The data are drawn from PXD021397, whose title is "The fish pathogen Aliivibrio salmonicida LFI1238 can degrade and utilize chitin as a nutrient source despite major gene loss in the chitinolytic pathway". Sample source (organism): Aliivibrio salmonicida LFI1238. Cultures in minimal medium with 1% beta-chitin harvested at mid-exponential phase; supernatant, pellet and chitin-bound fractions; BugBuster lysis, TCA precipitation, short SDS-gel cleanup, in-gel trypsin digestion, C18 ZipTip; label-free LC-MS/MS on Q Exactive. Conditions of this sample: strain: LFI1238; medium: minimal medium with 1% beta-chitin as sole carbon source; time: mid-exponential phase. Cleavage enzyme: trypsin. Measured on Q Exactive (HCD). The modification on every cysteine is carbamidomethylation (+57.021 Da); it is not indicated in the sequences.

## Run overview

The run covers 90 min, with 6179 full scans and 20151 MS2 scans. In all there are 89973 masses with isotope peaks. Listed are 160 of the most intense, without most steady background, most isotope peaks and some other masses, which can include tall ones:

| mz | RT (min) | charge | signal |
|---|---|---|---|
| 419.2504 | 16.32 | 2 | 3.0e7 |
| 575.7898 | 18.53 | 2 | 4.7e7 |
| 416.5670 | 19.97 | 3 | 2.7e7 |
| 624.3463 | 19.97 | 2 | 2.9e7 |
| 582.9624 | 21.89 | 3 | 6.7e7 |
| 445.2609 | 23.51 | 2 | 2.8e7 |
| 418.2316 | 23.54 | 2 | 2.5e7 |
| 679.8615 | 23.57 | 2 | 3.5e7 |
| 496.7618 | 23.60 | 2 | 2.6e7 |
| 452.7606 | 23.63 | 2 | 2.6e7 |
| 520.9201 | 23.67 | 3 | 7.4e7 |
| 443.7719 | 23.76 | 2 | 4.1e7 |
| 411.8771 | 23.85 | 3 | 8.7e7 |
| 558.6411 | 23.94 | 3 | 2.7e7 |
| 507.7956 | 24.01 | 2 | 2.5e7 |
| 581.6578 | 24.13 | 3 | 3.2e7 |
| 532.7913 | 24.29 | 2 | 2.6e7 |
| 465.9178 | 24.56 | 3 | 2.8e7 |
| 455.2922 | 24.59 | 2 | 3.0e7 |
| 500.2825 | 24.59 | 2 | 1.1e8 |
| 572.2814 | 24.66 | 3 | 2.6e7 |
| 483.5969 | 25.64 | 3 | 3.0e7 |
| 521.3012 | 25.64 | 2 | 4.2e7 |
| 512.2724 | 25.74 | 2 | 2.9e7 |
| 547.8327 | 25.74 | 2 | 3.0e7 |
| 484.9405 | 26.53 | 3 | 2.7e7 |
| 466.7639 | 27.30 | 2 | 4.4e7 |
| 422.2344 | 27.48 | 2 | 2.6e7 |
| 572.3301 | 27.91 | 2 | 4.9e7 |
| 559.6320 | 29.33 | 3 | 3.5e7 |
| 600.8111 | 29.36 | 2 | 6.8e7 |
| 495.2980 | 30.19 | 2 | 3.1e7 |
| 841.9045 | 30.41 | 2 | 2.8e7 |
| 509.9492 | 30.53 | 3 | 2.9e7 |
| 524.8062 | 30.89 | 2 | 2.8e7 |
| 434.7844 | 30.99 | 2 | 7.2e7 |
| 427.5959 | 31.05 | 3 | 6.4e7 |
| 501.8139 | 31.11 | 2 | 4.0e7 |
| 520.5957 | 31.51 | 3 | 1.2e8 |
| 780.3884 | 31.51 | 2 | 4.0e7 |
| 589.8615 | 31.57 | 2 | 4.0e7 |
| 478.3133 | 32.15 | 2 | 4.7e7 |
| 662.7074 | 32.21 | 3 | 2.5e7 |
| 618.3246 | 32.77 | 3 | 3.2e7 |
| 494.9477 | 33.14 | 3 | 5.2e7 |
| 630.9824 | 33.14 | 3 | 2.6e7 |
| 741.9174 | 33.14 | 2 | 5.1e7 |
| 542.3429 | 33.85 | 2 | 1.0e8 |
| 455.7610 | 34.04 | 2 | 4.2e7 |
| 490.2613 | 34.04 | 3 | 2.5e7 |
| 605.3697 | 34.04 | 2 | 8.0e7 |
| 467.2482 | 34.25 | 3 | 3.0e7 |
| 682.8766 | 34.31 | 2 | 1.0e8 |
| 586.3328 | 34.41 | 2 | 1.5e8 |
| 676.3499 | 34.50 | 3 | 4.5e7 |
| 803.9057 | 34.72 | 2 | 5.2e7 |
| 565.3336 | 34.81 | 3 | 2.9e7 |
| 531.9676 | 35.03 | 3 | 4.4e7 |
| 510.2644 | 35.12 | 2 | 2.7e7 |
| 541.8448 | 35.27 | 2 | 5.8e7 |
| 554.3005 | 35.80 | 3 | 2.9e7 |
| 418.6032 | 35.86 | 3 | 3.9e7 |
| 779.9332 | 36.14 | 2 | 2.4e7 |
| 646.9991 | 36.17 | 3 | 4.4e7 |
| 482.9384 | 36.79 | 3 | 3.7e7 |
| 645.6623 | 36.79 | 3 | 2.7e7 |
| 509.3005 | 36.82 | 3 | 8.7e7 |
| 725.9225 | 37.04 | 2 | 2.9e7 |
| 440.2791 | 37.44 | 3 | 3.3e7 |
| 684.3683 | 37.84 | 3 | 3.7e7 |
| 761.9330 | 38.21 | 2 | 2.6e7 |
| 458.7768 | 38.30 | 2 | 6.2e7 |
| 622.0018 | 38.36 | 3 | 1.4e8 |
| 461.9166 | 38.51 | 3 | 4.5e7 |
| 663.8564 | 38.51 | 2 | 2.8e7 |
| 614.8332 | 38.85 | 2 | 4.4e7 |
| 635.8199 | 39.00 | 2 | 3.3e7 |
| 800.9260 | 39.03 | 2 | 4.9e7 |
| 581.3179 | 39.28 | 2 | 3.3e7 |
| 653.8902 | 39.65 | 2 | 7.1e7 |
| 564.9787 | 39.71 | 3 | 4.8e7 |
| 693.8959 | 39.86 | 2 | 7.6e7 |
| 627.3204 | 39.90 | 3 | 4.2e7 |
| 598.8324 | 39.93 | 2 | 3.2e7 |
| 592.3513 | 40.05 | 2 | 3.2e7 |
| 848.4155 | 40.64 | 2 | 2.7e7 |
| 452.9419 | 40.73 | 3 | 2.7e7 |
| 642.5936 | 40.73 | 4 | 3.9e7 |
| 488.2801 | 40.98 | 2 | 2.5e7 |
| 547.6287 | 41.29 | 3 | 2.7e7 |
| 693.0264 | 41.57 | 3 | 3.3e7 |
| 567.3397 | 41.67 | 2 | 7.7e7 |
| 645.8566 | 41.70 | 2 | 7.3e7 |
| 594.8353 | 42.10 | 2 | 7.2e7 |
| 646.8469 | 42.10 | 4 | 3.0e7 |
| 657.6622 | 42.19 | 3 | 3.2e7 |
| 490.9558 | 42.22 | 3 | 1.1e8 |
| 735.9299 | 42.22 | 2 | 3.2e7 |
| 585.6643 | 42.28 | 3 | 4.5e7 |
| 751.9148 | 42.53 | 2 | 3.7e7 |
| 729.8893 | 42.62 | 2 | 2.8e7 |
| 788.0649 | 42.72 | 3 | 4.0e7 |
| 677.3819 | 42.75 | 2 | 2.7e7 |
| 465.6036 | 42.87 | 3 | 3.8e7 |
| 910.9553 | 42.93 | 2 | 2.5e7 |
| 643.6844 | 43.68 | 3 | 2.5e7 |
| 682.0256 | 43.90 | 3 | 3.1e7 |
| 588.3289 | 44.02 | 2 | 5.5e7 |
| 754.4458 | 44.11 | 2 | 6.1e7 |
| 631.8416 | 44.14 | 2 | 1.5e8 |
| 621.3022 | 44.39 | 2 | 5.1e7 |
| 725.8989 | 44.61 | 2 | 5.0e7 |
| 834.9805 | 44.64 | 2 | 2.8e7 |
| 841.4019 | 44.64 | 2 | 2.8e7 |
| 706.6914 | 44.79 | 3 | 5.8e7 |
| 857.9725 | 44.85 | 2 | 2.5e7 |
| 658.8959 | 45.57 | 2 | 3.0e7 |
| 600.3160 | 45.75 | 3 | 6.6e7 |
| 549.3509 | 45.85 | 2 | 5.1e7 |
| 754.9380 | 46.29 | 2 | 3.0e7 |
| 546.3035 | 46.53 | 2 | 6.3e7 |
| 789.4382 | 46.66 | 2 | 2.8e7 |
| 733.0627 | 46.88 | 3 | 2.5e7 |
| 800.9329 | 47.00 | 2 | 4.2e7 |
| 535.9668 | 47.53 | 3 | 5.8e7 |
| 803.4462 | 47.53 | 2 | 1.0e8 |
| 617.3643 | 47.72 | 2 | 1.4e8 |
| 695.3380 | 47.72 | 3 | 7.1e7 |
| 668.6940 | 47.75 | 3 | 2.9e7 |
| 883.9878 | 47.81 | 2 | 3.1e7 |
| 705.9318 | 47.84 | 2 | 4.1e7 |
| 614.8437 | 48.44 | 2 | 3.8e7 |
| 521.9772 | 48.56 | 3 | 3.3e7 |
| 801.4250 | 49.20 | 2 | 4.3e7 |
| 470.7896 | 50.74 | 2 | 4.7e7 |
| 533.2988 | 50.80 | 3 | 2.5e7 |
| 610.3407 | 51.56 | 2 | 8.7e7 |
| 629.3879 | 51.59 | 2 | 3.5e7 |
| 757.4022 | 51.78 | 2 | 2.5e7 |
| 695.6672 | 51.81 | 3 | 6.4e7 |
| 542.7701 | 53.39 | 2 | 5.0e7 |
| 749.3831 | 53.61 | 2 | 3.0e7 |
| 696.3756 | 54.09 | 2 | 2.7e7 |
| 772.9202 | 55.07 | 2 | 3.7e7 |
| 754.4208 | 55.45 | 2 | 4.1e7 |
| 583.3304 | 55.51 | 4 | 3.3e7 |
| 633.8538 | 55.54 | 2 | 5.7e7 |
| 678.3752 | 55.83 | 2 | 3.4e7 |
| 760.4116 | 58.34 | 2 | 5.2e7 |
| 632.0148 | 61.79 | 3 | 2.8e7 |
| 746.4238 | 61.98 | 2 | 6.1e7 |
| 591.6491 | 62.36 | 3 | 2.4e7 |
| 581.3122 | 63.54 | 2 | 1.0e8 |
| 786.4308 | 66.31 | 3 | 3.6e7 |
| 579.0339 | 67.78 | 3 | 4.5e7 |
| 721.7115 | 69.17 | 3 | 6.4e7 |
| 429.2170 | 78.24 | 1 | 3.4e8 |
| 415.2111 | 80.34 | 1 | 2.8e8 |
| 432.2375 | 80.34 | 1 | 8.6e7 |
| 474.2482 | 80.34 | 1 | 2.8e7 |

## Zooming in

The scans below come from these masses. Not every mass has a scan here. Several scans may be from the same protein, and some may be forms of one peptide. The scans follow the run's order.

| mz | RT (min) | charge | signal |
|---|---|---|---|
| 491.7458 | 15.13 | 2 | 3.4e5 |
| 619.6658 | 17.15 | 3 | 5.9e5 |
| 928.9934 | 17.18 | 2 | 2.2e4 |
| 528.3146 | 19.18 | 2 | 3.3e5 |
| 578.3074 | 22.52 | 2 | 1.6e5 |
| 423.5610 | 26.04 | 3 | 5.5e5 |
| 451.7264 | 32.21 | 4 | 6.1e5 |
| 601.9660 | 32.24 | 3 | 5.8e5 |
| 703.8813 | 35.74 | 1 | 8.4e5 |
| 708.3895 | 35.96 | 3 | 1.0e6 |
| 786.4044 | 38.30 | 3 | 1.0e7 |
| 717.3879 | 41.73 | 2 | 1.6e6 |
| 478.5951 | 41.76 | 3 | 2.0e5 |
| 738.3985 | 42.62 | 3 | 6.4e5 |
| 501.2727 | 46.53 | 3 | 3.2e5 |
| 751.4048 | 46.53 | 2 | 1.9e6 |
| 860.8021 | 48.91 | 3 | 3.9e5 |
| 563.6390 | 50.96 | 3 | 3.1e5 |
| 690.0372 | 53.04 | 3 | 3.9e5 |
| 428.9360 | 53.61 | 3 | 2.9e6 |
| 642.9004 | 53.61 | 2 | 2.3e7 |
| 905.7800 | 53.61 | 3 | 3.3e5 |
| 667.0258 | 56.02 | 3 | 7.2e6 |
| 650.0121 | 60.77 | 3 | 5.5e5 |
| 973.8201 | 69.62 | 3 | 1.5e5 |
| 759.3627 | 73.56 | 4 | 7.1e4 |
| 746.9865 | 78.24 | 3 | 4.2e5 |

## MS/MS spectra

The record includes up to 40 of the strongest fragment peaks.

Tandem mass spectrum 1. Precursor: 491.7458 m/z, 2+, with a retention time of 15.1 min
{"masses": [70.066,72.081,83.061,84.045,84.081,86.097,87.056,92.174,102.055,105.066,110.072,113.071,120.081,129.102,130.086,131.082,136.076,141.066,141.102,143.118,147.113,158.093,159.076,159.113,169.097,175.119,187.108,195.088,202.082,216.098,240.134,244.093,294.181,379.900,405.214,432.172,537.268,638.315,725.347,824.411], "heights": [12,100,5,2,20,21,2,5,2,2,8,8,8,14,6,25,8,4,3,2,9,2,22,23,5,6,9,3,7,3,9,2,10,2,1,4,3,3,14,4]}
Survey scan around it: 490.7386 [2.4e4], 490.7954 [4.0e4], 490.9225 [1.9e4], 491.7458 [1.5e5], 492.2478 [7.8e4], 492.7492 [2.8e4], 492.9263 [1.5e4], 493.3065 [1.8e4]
Peaks accounted for:
| m/z | ion |
|---|---|
| 147.113 | y1 |
| 294.181 | y2 |
| 537.268 | y4 |
| 638.315 | y5 |
| 725.347 | y6 |
| 824.411 | y7 |
| 159.076 | b2 |
| 129.102 | y1-H2O |
| 130.086 | y1-NH3 |
| 405.214 | y3-H2O |
| 141.066 | b2-H2O |
| 240.134 | b3-H2O |
| 131.082 | a2 |
| 159.113 | internal-SV-CO |
| 169.097 | internal-SV-H2O |
| 187.108 | internal-SV |
| 216.098 | internal-TN |
| 244.093 | internal-NE |
| 432.172 | internal-STNE |
| 72.081 | immonium V |
| 84.045 | immonium E-H2O |
| 84.081 | immonium K-NH3 |
| 87.056 | immonium N |
| 102.055 | immonium E |
| 120.081 | immonium F |
Peptide matches:
1. ASVSTNEFK: 99%
Protein: Elongation factor P (efp, B6EMS2)

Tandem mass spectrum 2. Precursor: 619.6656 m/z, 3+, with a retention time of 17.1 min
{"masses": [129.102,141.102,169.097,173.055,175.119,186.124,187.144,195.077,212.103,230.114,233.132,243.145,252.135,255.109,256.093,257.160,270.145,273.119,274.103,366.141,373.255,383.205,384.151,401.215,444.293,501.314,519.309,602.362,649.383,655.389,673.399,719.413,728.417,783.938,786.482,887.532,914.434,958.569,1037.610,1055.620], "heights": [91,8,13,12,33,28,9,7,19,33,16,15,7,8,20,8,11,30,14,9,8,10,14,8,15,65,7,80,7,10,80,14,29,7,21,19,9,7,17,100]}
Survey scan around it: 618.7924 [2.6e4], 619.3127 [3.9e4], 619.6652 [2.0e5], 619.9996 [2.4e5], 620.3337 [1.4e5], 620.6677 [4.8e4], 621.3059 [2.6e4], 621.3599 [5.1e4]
Peaks accounted for:
| m/z | ion |
|---|---|
| 175.119 | y1 |
| 373.255 | y3 |
| 444.293 | y4 |
| 501.314 | y5 |
| 602.362 | y6 |
| 673.399 | y7 |
| 786.482 | y8 |
| 887.532 | y9 |
| 958.569 | y10 |
| 1055.620 | y11 |
| 649.383 | y14++ |
| 728.417 | y16++ |
| 173.055 | b2 |
| 274.103 | b3 |
| 257.160 | y2-NH3 |
| 655.389 | y7-H2O |
| 1037.610 | y11-H2O |
| 519.309 | y11-H2O++ |
| 719.413 | y16-H2O++ |
| 783.938 | y17-NH3++ |
| 256.093 | b3-H2O |
| 384.151 | b4-H2O |
| 141.102 | internal-PA-CO |
| 169.097 | internal-PA |
| 186.124 | internal-GK |
| 212.103 | internal-TQ-H2O |
| 230.114 | internal-TQ |
| 243.145 | internal-GGK |
| 252.135 | internal-PAT-H2O |
| 270.145 | internal-PAT |
| 273.119 | internal-GTGG |
Peptide matches:
1. GDTQGTGGKPATLATGAVVR: 99%
Protein: Elongation factor P (efp, B6EMS2)

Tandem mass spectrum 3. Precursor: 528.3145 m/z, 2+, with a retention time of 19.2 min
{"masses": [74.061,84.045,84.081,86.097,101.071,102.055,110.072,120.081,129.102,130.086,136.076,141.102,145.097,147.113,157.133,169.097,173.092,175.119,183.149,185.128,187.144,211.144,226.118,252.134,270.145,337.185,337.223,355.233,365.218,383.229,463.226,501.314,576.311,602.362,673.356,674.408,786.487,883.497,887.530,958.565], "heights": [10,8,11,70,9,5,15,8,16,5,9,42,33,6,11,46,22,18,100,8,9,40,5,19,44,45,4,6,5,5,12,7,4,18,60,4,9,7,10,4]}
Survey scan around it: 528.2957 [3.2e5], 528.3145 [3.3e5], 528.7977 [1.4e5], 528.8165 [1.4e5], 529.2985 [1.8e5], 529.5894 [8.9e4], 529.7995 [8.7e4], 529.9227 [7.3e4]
Relative to scan 2, this peptide measures about 801.36 Da lighter. Recurring here: scan 2's y1, y5, y6, y8, y9 and y10.
Peaks accounted for:
| m/z | ion |
|---|---|
| 175.119 | y1 |
| 501.314 | y5 |
| 602.362 | y6 |
| 786.487 | y8 |
| 887.530 | y9 |
| 958.565 | y10 |
| 169.097 | b2 |
| 270.145 | b3 |
| 383.229 | b4 |
| 252.134 | b3-H2O |
| 365.218 | b4-H2O |
| 141.102 | a2 |
| 355.233 | a4 |
| 74.061 | immonium T |
| 86.097 | immonium L/I |
Peptide matches:
1. PATLATGAVVR: 99%
Protein: Elongation factor P (efp, B6EMS2)

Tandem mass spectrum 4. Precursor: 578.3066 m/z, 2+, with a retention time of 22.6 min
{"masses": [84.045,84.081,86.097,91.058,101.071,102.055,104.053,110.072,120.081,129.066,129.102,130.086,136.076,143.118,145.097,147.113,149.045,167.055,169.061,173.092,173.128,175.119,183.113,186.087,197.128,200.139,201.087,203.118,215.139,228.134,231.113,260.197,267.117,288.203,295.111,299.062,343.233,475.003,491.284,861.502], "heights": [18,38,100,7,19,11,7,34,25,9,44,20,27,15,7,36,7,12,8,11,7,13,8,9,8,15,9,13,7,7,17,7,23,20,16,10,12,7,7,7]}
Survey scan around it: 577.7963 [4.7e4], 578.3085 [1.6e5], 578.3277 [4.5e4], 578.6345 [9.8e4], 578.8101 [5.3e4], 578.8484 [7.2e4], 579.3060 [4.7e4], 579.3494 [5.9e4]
Peaks accounted for:
| m/z | ion |
|---|---|
| 147.113 | y1 |
| 491.284 | y5 |
| 861.502 | y9 |
| 295.111 | b2 |
| 129.102 | y1-H2O |
| 130.086 | y1-NH3 |
| 200.139 | y2-H2O |
| 231.113 | b2-CH4SO |
| 267.117 | a2 |
| 84.081 | immonium K-NH3 |
| 86.097 | immonium L/I |
| 104.053 | immonium M |
| 120.081 | immonium F |
Peptide matches:
1. M(ox)FTGIVATTAK: 90%
Protein: Riboflavin synthase (ribE, B6EKI2)

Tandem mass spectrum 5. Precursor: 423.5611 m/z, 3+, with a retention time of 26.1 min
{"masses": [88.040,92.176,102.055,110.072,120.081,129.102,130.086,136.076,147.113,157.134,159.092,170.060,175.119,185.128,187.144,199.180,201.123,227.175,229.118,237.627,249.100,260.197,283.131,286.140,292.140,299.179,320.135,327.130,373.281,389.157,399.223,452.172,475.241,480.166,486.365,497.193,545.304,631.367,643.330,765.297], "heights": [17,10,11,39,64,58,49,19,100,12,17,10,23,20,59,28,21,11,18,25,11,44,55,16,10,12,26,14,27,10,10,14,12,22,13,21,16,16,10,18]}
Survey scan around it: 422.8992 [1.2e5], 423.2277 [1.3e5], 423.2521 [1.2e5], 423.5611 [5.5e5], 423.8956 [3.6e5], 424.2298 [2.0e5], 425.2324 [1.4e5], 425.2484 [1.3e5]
Peaks accounted for:
| m/z | ion |
|---|---|
| 147.113 | y1 |
| 260.197 | y2 |
| 373.281 | y3 |
| 187.144 | y3++ |
| 486.365 | y4 |
| 129.102 | y1-H2O |
| 130.086 | y1-NH3 |
| 320.135 | b3-H2O |
| 480.166 | b4-H2O |
| 765.297 | b7-H2O |
| 102.055 | a1 |
| 199.180 | internal-IL-CO |
| 201.123 | internal-DI-CO |
| 227.175 | internal-IL |
| 229.118 | internal-DI |
| 286.140 | internal-IGD |
| 399.223 | internal-IGDI |
| 88.040 | immonium D |
| 110.072 | immonium H |
Peptide matches:
1. EAHCIGDILIK: 90%
Protein: Formyltetrahydrofolate deformylase (purU, B6EI15)

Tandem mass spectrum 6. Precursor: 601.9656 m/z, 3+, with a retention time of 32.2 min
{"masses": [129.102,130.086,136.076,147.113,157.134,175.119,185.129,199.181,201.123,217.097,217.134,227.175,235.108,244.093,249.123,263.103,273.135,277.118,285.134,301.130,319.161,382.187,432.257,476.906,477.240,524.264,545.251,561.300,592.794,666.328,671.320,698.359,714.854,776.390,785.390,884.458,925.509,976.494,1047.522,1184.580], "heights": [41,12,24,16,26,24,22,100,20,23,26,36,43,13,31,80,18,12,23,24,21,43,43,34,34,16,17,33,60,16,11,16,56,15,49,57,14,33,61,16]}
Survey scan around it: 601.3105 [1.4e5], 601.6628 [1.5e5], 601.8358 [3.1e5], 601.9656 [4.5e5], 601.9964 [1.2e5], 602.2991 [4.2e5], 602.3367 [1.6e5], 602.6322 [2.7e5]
Peaks accounted for:
| m/z | ion |
|---|---|
| 175.119 | y1 |
| 432.257 | y4 |
| 561.300 | y5 |
| 698.359 | y6 |
| 785.390 | y7 |
| 884.458 | y8 |
| 1047.522 | y9 |
| 524.264 | y9++ |
| 1184.580 | y10 |
| 592.794 | y10++ |
| 666.328 | y11++ |
| 714.854 | y12++ |
| 476.906 | y12+++ |
| 263.103 | b2 |
| 235.108 | a2 |
| 201.123 | internal-LS |
| 273.135 | internal-HY-CO |
| 285.134 | internal-FH |
| 301.130 | internal-HY |
| 382.187 | internal-PFH |
| 545.251 | internal-PFHY |
| 136.076 | immonium Y |
| 477.240 | y12+++ isotope |
Peptide matches:
1. FDIPFHYVSHEGLSR: 99%
Protein: Formyltetrahydrofolate deformylase (purU, B6EI15)

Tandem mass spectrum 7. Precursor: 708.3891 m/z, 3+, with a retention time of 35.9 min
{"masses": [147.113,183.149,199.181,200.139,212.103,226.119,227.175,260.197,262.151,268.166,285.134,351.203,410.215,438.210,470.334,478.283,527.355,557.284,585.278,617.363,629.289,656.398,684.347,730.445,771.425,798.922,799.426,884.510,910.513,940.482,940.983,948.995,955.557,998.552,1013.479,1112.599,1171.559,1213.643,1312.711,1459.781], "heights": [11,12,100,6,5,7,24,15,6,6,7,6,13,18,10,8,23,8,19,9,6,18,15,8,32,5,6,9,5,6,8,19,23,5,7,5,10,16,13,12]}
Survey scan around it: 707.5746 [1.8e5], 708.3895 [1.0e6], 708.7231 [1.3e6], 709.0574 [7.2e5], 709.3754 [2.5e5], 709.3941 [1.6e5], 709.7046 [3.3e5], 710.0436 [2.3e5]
Peaks accounted for:
| m/z | ion |
|---|---|
| 147.113 | y1 |
| 260.197 | y2 |
| 470.334 | y4 |
| 527.355 | y5 |
| 656.398 | y6 |
| 771.425 | y7 |
| 884.510 | y8 |
| 998.552 | y9 |
| 1112.599 | y10 |
| 1213.643 | y11 |
| 1312.711 | y12 |
| 1459.781 | y13 |
| 798.922 | y14++ |
| 948.995 | y18++ |
| 227.175 | b2 |
| 910.513 | b9 |
| 940.482 | y18-NH3++ |
| 199.181 | a2 |
| 268.166 | internal-GPI |
| 285.134 | internal-HF |
| 799.426 | y14++ isotope |
| 940.983 | y18-NH3++ isotope |
Peptide matches:
1. IIGATAHFVTNNLDEGPIIK: 99%
Protein: Formyltetrahydrofolate deformylase (purU, B6EI15)
Probable co-eluting peptide: DRIEDKDLADPQLLLESR (3+), giving y2 262.151, y5 617.363, b5 629.289, y6 730.445, y8 955.557, b10 1171.559

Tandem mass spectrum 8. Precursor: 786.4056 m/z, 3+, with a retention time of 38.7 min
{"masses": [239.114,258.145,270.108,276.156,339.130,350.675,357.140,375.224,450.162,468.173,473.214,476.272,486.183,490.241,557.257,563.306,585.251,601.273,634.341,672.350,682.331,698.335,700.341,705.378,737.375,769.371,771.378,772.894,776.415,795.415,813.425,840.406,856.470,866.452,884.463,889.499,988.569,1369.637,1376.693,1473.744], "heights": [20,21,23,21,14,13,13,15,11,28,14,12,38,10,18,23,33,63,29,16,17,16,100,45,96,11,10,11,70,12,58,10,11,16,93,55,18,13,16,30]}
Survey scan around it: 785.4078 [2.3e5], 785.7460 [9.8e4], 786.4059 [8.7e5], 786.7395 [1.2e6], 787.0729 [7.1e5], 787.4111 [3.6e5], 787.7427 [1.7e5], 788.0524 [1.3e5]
Peaks accounted for: none made
Peptide matches: none found

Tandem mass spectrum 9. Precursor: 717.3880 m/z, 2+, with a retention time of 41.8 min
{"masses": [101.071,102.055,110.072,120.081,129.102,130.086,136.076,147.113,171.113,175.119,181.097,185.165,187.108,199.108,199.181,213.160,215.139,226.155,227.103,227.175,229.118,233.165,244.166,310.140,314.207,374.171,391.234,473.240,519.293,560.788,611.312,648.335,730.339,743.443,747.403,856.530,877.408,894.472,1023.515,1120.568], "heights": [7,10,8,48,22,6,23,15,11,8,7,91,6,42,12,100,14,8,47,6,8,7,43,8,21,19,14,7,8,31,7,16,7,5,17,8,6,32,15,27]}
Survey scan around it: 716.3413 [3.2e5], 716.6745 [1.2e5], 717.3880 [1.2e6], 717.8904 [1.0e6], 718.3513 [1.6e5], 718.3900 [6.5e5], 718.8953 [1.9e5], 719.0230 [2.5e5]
Peaks accounted for:
| m/z | ion |
|---|---|
| 147.113 | y1 |
| 244.166 | y2 |
| 391.234 | y3 |
| 519.293 | y4 |
| 648.335 | y5 |
| 747.403 | y6 |
| 894.472 | y7 |
| 1023.515 | y8 |
| 1120.568 | y9 |
| 560.788 | y9++ |
| 611.312 | y10++ |
| 213.160 | b2 |
| 314.207 | b3 |
| 129.102 | y1-H2O |
| 130.086 | y1-NH3 |
| 226.155 | y2-H2O |
| 185.165 | a2 |
| 171.113 | internal-TP-CO |
| 181.097 | internal-TP-H2O |
| 199.108 | internal-TP |
| 215.139 | internal-LT |
| 227.103 | internal-PE |
| 229.118 | internal-VE |
| 374.171 | internal-PEF |
| 473.240 | internal-PEFV |
| 730.339 | internal-PEFVEQ |
| 101.071 | immonium Q |
| 102.055 | immonium E |
| 120.081 | immonium F |
Peptide matches:
1. VLTPEFVEQFPK: 99%
Protein: Formyltetrahydrofolate deformylase (purU, B6EI15)

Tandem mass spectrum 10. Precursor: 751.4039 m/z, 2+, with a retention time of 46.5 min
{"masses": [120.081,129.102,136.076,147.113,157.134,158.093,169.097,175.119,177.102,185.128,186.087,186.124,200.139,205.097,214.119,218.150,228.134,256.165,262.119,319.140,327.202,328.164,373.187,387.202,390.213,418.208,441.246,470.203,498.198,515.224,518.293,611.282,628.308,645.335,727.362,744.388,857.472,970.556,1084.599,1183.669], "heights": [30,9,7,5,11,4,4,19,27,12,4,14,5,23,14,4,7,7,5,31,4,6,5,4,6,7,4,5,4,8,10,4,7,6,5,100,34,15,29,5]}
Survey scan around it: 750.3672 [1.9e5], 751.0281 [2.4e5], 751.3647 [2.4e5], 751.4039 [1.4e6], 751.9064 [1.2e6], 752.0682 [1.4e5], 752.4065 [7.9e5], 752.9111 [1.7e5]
Peaks accounted for:
| m/z | ion |
|---|---|
| 175.119 | y1 |
| 518.293 | y4 |
| 744.388 | y6 |
| 857.472 | y7 |
| 970.556 | y8 |
| 1084.599 | y9 |
| 1183.669 | y10 |
| 205.097 | b2 |
| 319.140 | b3 |
| 418.208 | b4 |
| 645.335 | b6 |
| 158.093 | y1-NH3 |
| 727.362 | y6-NH3 |
| 515.224 | b5-NH3 |
| 628.308 | b6-NH3 |
| 177.102 | a2 |
| 390.213 | a4 |
| 186.124 | internal-NV-CO |
| 200.139 | internal-NL-CO |
| 214.119 | internal-NV |
| 228.134 | internal-NL |
| 262.119 | internal-FN |
| 327.202 | internal-VNL |
| 328.164 | internal-NVN |
| 441.246 | internal-NVNL |
| 120.081 | immonium F |
Peptide matches:
1. GFNVNLIPETLER: 99%
Protein: Riboflavin synthase (ribE, B6EKI2)

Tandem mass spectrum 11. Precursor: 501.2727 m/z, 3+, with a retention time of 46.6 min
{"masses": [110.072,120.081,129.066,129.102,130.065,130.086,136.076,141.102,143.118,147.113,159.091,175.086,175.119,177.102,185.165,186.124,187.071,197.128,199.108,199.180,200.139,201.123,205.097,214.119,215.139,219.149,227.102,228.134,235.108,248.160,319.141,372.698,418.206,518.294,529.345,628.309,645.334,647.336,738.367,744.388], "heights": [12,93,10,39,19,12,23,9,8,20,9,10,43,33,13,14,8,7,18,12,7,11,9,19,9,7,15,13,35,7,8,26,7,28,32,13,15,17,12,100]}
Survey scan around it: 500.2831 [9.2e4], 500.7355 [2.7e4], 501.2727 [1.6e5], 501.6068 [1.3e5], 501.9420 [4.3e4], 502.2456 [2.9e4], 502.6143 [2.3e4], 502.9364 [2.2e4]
Same neutral mass as scan 10, at another charge and at about the same time. Recurring here: that scan's b2, b3, b4, b6, y1, y4 and y6.
Peaks accounted for:
| m/z | ion |
|---|---|
| 175.119 | y1 |
| 518.294 | y4 |
| 647.336 | y5 |
| 744.388 | y6 |
| 372.698 | y6++ |
| 205.097 | b2 |
| 319.141 | b3 |
| 418.206 | b4 |
| 645.334 | b6 |
| 628.309 | b6-NH3 |
| 177.102 | a2 |
| 186.124 | internal-NV-CO |
| 197.128 | internal-TL-H2O |
| 199.108 | internal-PE-CO |
| 200.139 | internal-NL-CO |
| 214.119 | internal-NV |
| 215.139 | internal-TL |
| 227.102 | internal-PE |
| 228.134 | internal-NL |
| 120.081 | immonium F |
Peptide matches:
1. GFNVNLIPETLER: 99%
Protein: Riboflavin synthase (ribE, B6EKI2)

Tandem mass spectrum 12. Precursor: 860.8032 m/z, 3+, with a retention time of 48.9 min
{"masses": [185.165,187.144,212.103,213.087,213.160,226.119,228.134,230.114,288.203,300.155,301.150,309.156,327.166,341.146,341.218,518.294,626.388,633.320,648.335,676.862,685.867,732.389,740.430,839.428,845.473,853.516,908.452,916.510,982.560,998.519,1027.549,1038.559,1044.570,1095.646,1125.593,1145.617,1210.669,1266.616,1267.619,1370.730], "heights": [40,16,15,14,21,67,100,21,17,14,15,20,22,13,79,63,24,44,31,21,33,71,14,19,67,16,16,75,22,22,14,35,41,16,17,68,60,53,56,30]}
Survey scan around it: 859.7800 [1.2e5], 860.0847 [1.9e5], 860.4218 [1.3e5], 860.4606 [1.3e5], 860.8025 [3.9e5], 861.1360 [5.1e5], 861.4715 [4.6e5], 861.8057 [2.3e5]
Peaks accounted for:
| m/z | ion |
|---|---|
| 518.294 | y4 |
| 633.320 | y5 |
| 732.389 | y6 |
| 845.473 | y7 |
| 916.510 | y8 |
| 1044.570 | y9 |
| 1145.617 | y10 |
| 1370.730 | y12 |
| 685.867 | y12++ |
| 213.160 | b2 |
| 626.388 | b6 |
| 740.430 | b7 |
| 853.516 | b8 |
| 982.560 | b9 |
| 1095.646 | b10 |
| 1210.669 | b11 |
| 1027.549 | y9-NH3 |
| 676.862 | y12-H2O++ |
| 185.165 | a2 |
| 212.103 | internal-QT-H2O |
| 213.087 | internal-DP |
| 226.119 | internal-PQ |
| 228.134 | internal-IN |
| 230.114 | internal-QT |
| 301.150 | internal-GDK |
| 309.156 | internal-PQT-H2O |
| 327.166 | internal-PQT |
| 341.146 | internal-DPQ |
| 341.218 | internal-INL |
Peptide matches:
1. IVGDKINLEIDPQTQAIVDTIER: 99%
Protein: Riboflavin synthase (ribE, B6EKI2)

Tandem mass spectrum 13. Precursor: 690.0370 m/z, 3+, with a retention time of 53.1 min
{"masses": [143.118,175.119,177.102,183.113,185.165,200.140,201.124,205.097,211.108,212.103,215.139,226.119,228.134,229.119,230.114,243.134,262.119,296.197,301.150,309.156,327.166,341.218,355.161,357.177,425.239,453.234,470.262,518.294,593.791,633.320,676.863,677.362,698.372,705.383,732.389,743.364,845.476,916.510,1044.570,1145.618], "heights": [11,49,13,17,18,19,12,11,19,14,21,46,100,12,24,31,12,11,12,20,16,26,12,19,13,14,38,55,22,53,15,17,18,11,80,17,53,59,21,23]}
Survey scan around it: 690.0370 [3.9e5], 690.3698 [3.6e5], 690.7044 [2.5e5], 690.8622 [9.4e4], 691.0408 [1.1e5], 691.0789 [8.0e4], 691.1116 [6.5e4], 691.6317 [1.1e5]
Compared with scan 12, this peptide measures about 512.30 Da lighter. Recurring here: that scan's y4, y5, y6, y7, y8, y9 and y10. Shifted by that mass: that scan's b7 to 228.134 (b2 here), b8 to 341.218 (b3 here), b9 to 470.262 (b4 here), b11 to 698.372 (b6 here).
Peaks accounted for:
| m/z | ion |
|---|---|
| 175.119 | y1 |
| 518.294 | y4 |
| 633.320 | y5 |
| 732.389 | y6 |
| 845.476 | y7 |
| 916.510 | y8 |
| 1044.570 | y9 |
| 1145.618 | y10 |
| 228.134 | b2 |
| 341.218 | b3 |
| 470.262 | b4 |
| 698.372 | b6 |
| 676.863 | y12-H2O++ |
| 211.108 | b2-NH3 |
| 453.234 | b4-NH3 |
| 200.140 | a2 |
| 201.124 | internal-ID-CO |
| 212.103 | internal-QT-H2O |
| 215.139 | internal-TI |
| 226.119 | internal-PQ |
| 229.119 | internal-ID |
| 230.114 | internal-QT |
| 243.134 | internal-LE |
| 301.150 | internal-TQA |
| 309.156 | internal-PQT-H2O |
| 327.166 | internal-PQT |
| 357.177 | internal-NLE |
| 677.362 | y12-H2O++ isotope |
Peptide matches:
1. INLEIDPQTQAIVDTIER: 99%
Protein: Riboflavin synthase (ribE, B6EKI2)

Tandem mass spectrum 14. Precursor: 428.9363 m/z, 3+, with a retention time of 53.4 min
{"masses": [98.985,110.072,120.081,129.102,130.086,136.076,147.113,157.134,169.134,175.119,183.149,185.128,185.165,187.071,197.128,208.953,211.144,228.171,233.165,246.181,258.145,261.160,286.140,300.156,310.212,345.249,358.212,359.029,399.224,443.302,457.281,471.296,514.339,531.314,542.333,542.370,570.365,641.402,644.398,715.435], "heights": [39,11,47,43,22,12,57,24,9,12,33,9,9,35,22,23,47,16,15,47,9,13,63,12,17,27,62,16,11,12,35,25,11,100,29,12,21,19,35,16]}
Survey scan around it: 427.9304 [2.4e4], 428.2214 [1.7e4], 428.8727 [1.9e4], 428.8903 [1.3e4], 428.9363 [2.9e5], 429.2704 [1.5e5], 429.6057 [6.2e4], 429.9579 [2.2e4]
Peaks accounted for:
| m/z | ion |
|---|---|
| 147.113 | y1 |
| 246.181 | y2 |
| 345.249 | y3 |
| 531.314 | y5 |
| 644.398 | y6 |
| 715.435 | y7 |
| 197.128 | b2 |
| 310.212 | b3 |
| 457.281 | b4 |
| 570.365 | b5 |
| 641.402 | b6 |
| 129.102 | y1-H2O |
| 130.086 | y1-NH3 |
| 228.171 | y2-H2O |
| 169.134 | a2 |
| 542.370 | a5 |
| 157.134 | internal-IA-CO |
| 183.149 | internal-PL-CO |
| 185.128 | internal-IA |
| 187.071 | internal-GE |
| 211.144 | internal-PL |
| 233.165 | internal-LF-CO |
| 261.160 | internal-LF |
| 286.140 | internal-GEV |
| 300.156 | internal-IGE |
| 358.212 | internal-PLF |
| 399.224 | internal-IGEV |
| 471.296 | internal-PLFI |
| 542.333 | internal-PLFIA |
| 120.081 | immonium F |
Peptide matches:
1. VPLFIAIGEVVK: 99%
Protein: Elongation factor P (efp, B6EMS2)

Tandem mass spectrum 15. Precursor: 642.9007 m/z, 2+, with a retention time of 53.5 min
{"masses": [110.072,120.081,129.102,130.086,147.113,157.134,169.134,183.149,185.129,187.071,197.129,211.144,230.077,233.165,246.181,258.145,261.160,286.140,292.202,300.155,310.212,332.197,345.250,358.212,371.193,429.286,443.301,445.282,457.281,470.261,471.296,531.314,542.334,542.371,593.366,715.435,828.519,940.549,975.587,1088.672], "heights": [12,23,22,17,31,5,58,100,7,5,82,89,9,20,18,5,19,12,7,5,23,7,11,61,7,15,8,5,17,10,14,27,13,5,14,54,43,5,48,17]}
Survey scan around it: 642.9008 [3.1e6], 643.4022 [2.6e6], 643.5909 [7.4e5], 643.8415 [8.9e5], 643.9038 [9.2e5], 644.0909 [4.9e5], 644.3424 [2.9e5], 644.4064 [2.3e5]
Same neutral mass as scan 14, in a different charge state and at about the same time. Recurring here: scan 14's b2, b3, b4, y1, y2, y3, y5 and y7.
Peaks accounted for:
| m/z | ion |
|---|---|
| 147.113 | y1 |
| 246.181 | y2 |
| 345.250 | y3 |
| 531.314 | y5 |
| 715.435 | y7 |
| 828.519 | y8 |
| 975.587 | y9 |
| 1088.672 | y10 |
| 593.366 | y11++ |
| 197.129 | b2 |
| 310.212 | b3 |
| 457.281 | b4 |
| 940.549 | b9 |
| 129.102 | y1-H2O |
| 130.086 | y1-NH3 |
| 292.202 | b3-H2O |
| 169.134 | a2 |
| 429.286 | a4 |
| 157.134 | internal-IA-CO |
| 183.149 | internal-PL-CO |
| 185.129 | internal-IA |
| 187.071 | internal-GE |
| 211.144 | internal-PL |
| 233.165 | internal-LF-CO |
| 261.160 | internal-LF |
| 286.140 | internal-GEV |
| 300.155 | internal-IGE |
| 332.197 | internal-FIA |
| 358.212 | internal-PLF |
| 371.193 | internal-AIGE |
| 445.282 | internal-LFIA |
| 471.296 | internal-PLFI |
| 542.334 | internal-PLFIA |
| 120.081 | immonium F |
Peptide matches:
1. VPLFIAIGEVVK: 99%
Protein: Elongation factor P (efp, B6EMS2)

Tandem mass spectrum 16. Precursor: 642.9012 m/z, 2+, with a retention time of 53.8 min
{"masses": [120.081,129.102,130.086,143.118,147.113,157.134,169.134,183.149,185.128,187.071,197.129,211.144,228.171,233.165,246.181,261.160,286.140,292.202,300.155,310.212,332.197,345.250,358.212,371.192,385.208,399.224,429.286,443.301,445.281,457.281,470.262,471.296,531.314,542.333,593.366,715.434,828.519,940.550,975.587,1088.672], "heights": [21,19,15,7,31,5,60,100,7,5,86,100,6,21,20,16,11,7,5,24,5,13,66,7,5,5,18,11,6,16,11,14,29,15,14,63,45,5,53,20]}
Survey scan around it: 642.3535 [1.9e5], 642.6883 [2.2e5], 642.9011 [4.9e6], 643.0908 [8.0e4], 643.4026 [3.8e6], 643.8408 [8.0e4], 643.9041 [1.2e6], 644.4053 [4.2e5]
The same neutral mass as scan 14, at another charge and at about the same time. Recurring here: that scan's b2, b3, b4, y1, y2, y3, y5 and y7.
Peaks accounted for:
| m/z | ion |
|---|---|
| 147.113 | y1 |
| 246.181 | y2 |
| 345.250 | y3 |
| 531.314 | y5 |
| 715.434 | y7 |
| 828.519 | y8 |
| 975.587 | y9 |
| 1088.672 | y10 |
| 593.366 | y11++ |
| 197.129 | b2 |
| 310.212 | b3 |
| 457.281 | b4 |
| 940.550 | b9 |
| 129.102 | y1-H2O |
| 130.086 | y1-NH3 |
| 228.171 | y2-H2O |
| 292.202 | b3-H2O |
| 169.134 | a2 |
| 429.286 | a4 |
| 157.134 | internal-IA-CO |
| 183.149 | internal-PL-CO |
| 185.128 | internal-IA |
| 187.071 | internal-GE |
| 211.144 | internal-PL |
| 233.165 | internal-LF-CO |
| 261.160 | internal-LF |
| 286.140 | internal-GEV |
| 300.155 | internal-IGE |
| 332.197 | internal-FIA |
| 358.212 | internal-PLF |
| 371.192 | internal-AIGE |
| 385.208 | internal-GEVV |
| 399.224 | internal-IGEV |
| 445.281 | internal-LFIA |
| 471.296 | internal-PLFI |
| 542.333 | internal-PLFIA |
| 120.081 | immonium F |
Peptide matches:
1. VPLFIAIGEVVK: 99%
Protein: Elongation factor P (efp, B6EMS2)

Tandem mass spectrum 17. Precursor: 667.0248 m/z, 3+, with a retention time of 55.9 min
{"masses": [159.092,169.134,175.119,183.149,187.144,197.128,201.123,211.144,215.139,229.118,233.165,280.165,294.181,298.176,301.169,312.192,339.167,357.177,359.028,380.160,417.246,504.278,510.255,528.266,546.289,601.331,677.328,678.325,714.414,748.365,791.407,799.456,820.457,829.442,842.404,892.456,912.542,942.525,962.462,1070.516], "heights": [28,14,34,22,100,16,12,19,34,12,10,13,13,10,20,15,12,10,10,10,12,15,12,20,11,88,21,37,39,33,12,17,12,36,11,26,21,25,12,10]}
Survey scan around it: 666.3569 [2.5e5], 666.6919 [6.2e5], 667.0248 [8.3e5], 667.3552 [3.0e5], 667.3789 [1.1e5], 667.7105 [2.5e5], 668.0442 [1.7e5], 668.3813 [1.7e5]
Peaks accounted for: none made
Peptide matches: no peptide assigned
A peptide near this m/z would explain some peaks: ELNIKDPLLDVAMELER (3+), giving y1 175.119, b3 357.177, y3 417.246, y4 546.289, y5 677.328, y6 748.365, y8 962.462

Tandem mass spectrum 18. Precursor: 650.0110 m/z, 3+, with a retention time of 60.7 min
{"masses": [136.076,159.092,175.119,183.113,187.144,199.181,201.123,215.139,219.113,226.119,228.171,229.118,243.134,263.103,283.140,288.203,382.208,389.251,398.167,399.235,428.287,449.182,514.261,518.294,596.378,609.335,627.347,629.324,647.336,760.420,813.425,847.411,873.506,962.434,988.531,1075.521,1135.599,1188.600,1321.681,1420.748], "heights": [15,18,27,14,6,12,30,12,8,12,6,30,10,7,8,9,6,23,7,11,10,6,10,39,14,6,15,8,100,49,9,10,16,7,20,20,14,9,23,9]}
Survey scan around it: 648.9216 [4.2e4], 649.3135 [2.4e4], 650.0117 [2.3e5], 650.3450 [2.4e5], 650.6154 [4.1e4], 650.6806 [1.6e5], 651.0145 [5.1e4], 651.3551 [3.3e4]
Peaks accounted for:
| m/z | ion |
|---|---|
| 175.119 | y1 |
| 288.203 | y2 |
| 389.251 | y3 |
| 518.294 | y4 |
| 647.336 | y5 |
| 760.420 | y6 |
| 873.506 | y7 |
| 988.531 | y8 |
| 1135.599 | y9 |
| 1321.681 | y10 |
| 1420.748 | y11 |
| 229.118 | b2 |
| 627.347 | b6 |
| 813.425 | b7 |
| 1075.521 | b9 |
| 1188.600 | b10 |
| 629.324 | y5-H2O |
| 609.335 | b6-H2O |
| 201.123 | a2 |
| 187.144 | internal-TL-CO |
| 215.139 | internal-TL |
| 228.171 | internal-KV |
| 243.134 | internal-IE |
| 263.103 | internal-FD |
| 399.235 | internal-GNKV |
| 449.182 | internal-WFD |
| 159.092 | immonium W |
Peptide matches:
1. IDGNKVWFDLIEETLR: 99%
Protein: Riboflavin synthase (ribE, B6EKI2)

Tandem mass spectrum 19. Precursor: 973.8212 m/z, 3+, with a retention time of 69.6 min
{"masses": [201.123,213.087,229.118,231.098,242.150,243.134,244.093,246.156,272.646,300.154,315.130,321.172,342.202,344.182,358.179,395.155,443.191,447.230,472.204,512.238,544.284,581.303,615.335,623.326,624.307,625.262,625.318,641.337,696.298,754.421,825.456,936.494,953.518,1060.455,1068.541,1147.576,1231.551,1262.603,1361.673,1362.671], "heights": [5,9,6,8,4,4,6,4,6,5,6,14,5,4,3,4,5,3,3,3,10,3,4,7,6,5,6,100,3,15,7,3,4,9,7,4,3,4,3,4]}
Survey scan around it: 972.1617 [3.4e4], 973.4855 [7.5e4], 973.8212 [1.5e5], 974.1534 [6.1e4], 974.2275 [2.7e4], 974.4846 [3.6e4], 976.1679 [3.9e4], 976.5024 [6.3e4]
Peaks accounted for:
| m/z | ion |
|---|---|
| 447.230 | y4 |
| 544.284 | y5 |
| 272.646 | y5++ |
| 641.337 | y6 |
| 321.172 | y6++ |
| 754.421 | y7 |
| 825.456 | y8 |
| 953.518 | y9 |
| 1068.541 | y10 |
| 231.098 | b2 |
| 344.182 | b3 |
| 623.326 | y6-H2O |
| 624.307 | y6-NH3 |
| 936.494 | y9-NH3 |
| 213.087 | b2-H2O |
| 512.238 | b5-H2O |
| 625.318 | b6-H2O |
| 1231.551 | b11-H2O |
| 201.123 | internal-LD-CO |
| 229.118 | internal-LD |
| 243.134 | internal-EL |
| 244.093 | internal-DQ |
| 300.154 | internal-LEG |
| 315.130 | internal-DQA |
| 342.202 | internal-LLD |
| 472.204 | internal-DIDQ |
Peptide matches:
1. TELEGIFNDETFLLDIDQALPPGSQR via the M+1 peak: 90%
Protein: Formyltetrahydrofolate deformylase (purU, B6EI15)

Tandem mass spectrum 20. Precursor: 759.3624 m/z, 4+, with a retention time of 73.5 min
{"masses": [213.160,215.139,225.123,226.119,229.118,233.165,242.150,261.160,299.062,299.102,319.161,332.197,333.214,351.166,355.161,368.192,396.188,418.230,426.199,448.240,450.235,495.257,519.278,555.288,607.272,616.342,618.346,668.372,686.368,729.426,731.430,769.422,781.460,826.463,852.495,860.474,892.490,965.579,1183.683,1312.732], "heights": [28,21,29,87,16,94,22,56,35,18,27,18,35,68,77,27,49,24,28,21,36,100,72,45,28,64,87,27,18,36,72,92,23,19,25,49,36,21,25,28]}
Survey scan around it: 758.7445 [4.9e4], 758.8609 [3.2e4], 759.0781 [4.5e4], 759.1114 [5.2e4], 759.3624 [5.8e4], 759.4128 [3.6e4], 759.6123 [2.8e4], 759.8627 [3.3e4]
Peaks accounted for: none made
Peptide matches: unassigned

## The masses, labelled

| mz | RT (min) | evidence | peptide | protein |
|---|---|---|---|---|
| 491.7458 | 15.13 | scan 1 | ASVSTNEFK | efp |
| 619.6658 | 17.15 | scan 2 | GDTQGTGGKPATLATGAVVR | efp |
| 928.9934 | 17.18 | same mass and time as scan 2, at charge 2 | GDTQGTGGKPATLATGAVVR | efp |
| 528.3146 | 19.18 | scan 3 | PATLATGAVVR | efp |
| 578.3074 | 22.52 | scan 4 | M(ox)FTGIVATTAK | ribE |
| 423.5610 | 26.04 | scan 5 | EAHCIGDILIK | purU |
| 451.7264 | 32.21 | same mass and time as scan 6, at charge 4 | FDIPFHYVSHEGLSR | purU |
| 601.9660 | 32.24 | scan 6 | FDIPFHYVSHEGLSR | purU |
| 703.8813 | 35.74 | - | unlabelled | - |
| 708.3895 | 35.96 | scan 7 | IIGATAHFVTNNLDEGPIIK | purU |
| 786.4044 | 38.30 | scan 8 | unlabelled | - |
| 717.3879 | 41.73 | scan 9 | VLTPEFVEQFPK | purU |
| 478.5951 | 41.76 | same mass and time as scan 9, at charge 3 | VLTPEFVEQFPK | purU |
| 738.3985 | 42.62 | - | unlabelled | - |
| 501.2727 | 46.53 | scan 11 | GFNVNLIPETLER | ribE |
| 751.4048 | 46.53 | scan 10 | GFNVNLIPETLER | ribE |
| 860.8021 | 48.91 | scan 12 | IVGDKINLEIDPQTQAIVDTIER | ribE |
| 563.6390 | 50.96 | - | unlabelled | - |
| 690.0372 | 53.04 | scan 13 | INLEIDPQTQAIVDTIER | ribE |
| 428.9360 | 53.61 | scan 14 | VPLFIAIGEVVK | efp |
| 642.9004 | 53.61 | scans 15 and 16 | VPLFIAIGEVVK | efp |
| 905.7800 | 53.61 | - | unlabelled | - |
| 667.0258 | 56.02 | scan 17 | unlabelled | - |
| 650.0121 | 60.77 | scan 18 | IDGNKVWFDLIEETLR | ribE |
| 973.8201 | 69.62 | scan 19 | TELEGIFNDETFLLDIDQALPPGSQR via the M+1 peak | purU |
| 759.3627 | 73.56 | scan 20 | unlabelled | - |
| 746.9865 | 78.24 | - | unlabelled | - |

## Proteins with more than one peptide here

- Scans 1, 2, 3, 14, 15 and 16: 4 peptides of Elongation factor P (efp, B6EMS2). These scans cover residues 2-10 and 144-175 of its 188 residues.
- Scans 4, 10, 11, 12, 13 and 18: 5 peptides of Riboflavin synthase (ribE, B6EKI2). These scans cover residues 1-11, 54-69, 155-167 and 174-196 of its 203 residues.
- Scans 5, 6, 7, 9 and 19: 5 peptides of Formyltetrahydrofolate deformylase (purU, B6EI15). These scans cover residues 49-74, 91-101, 128-142, 169-180 and 209-228 of its 277 residues.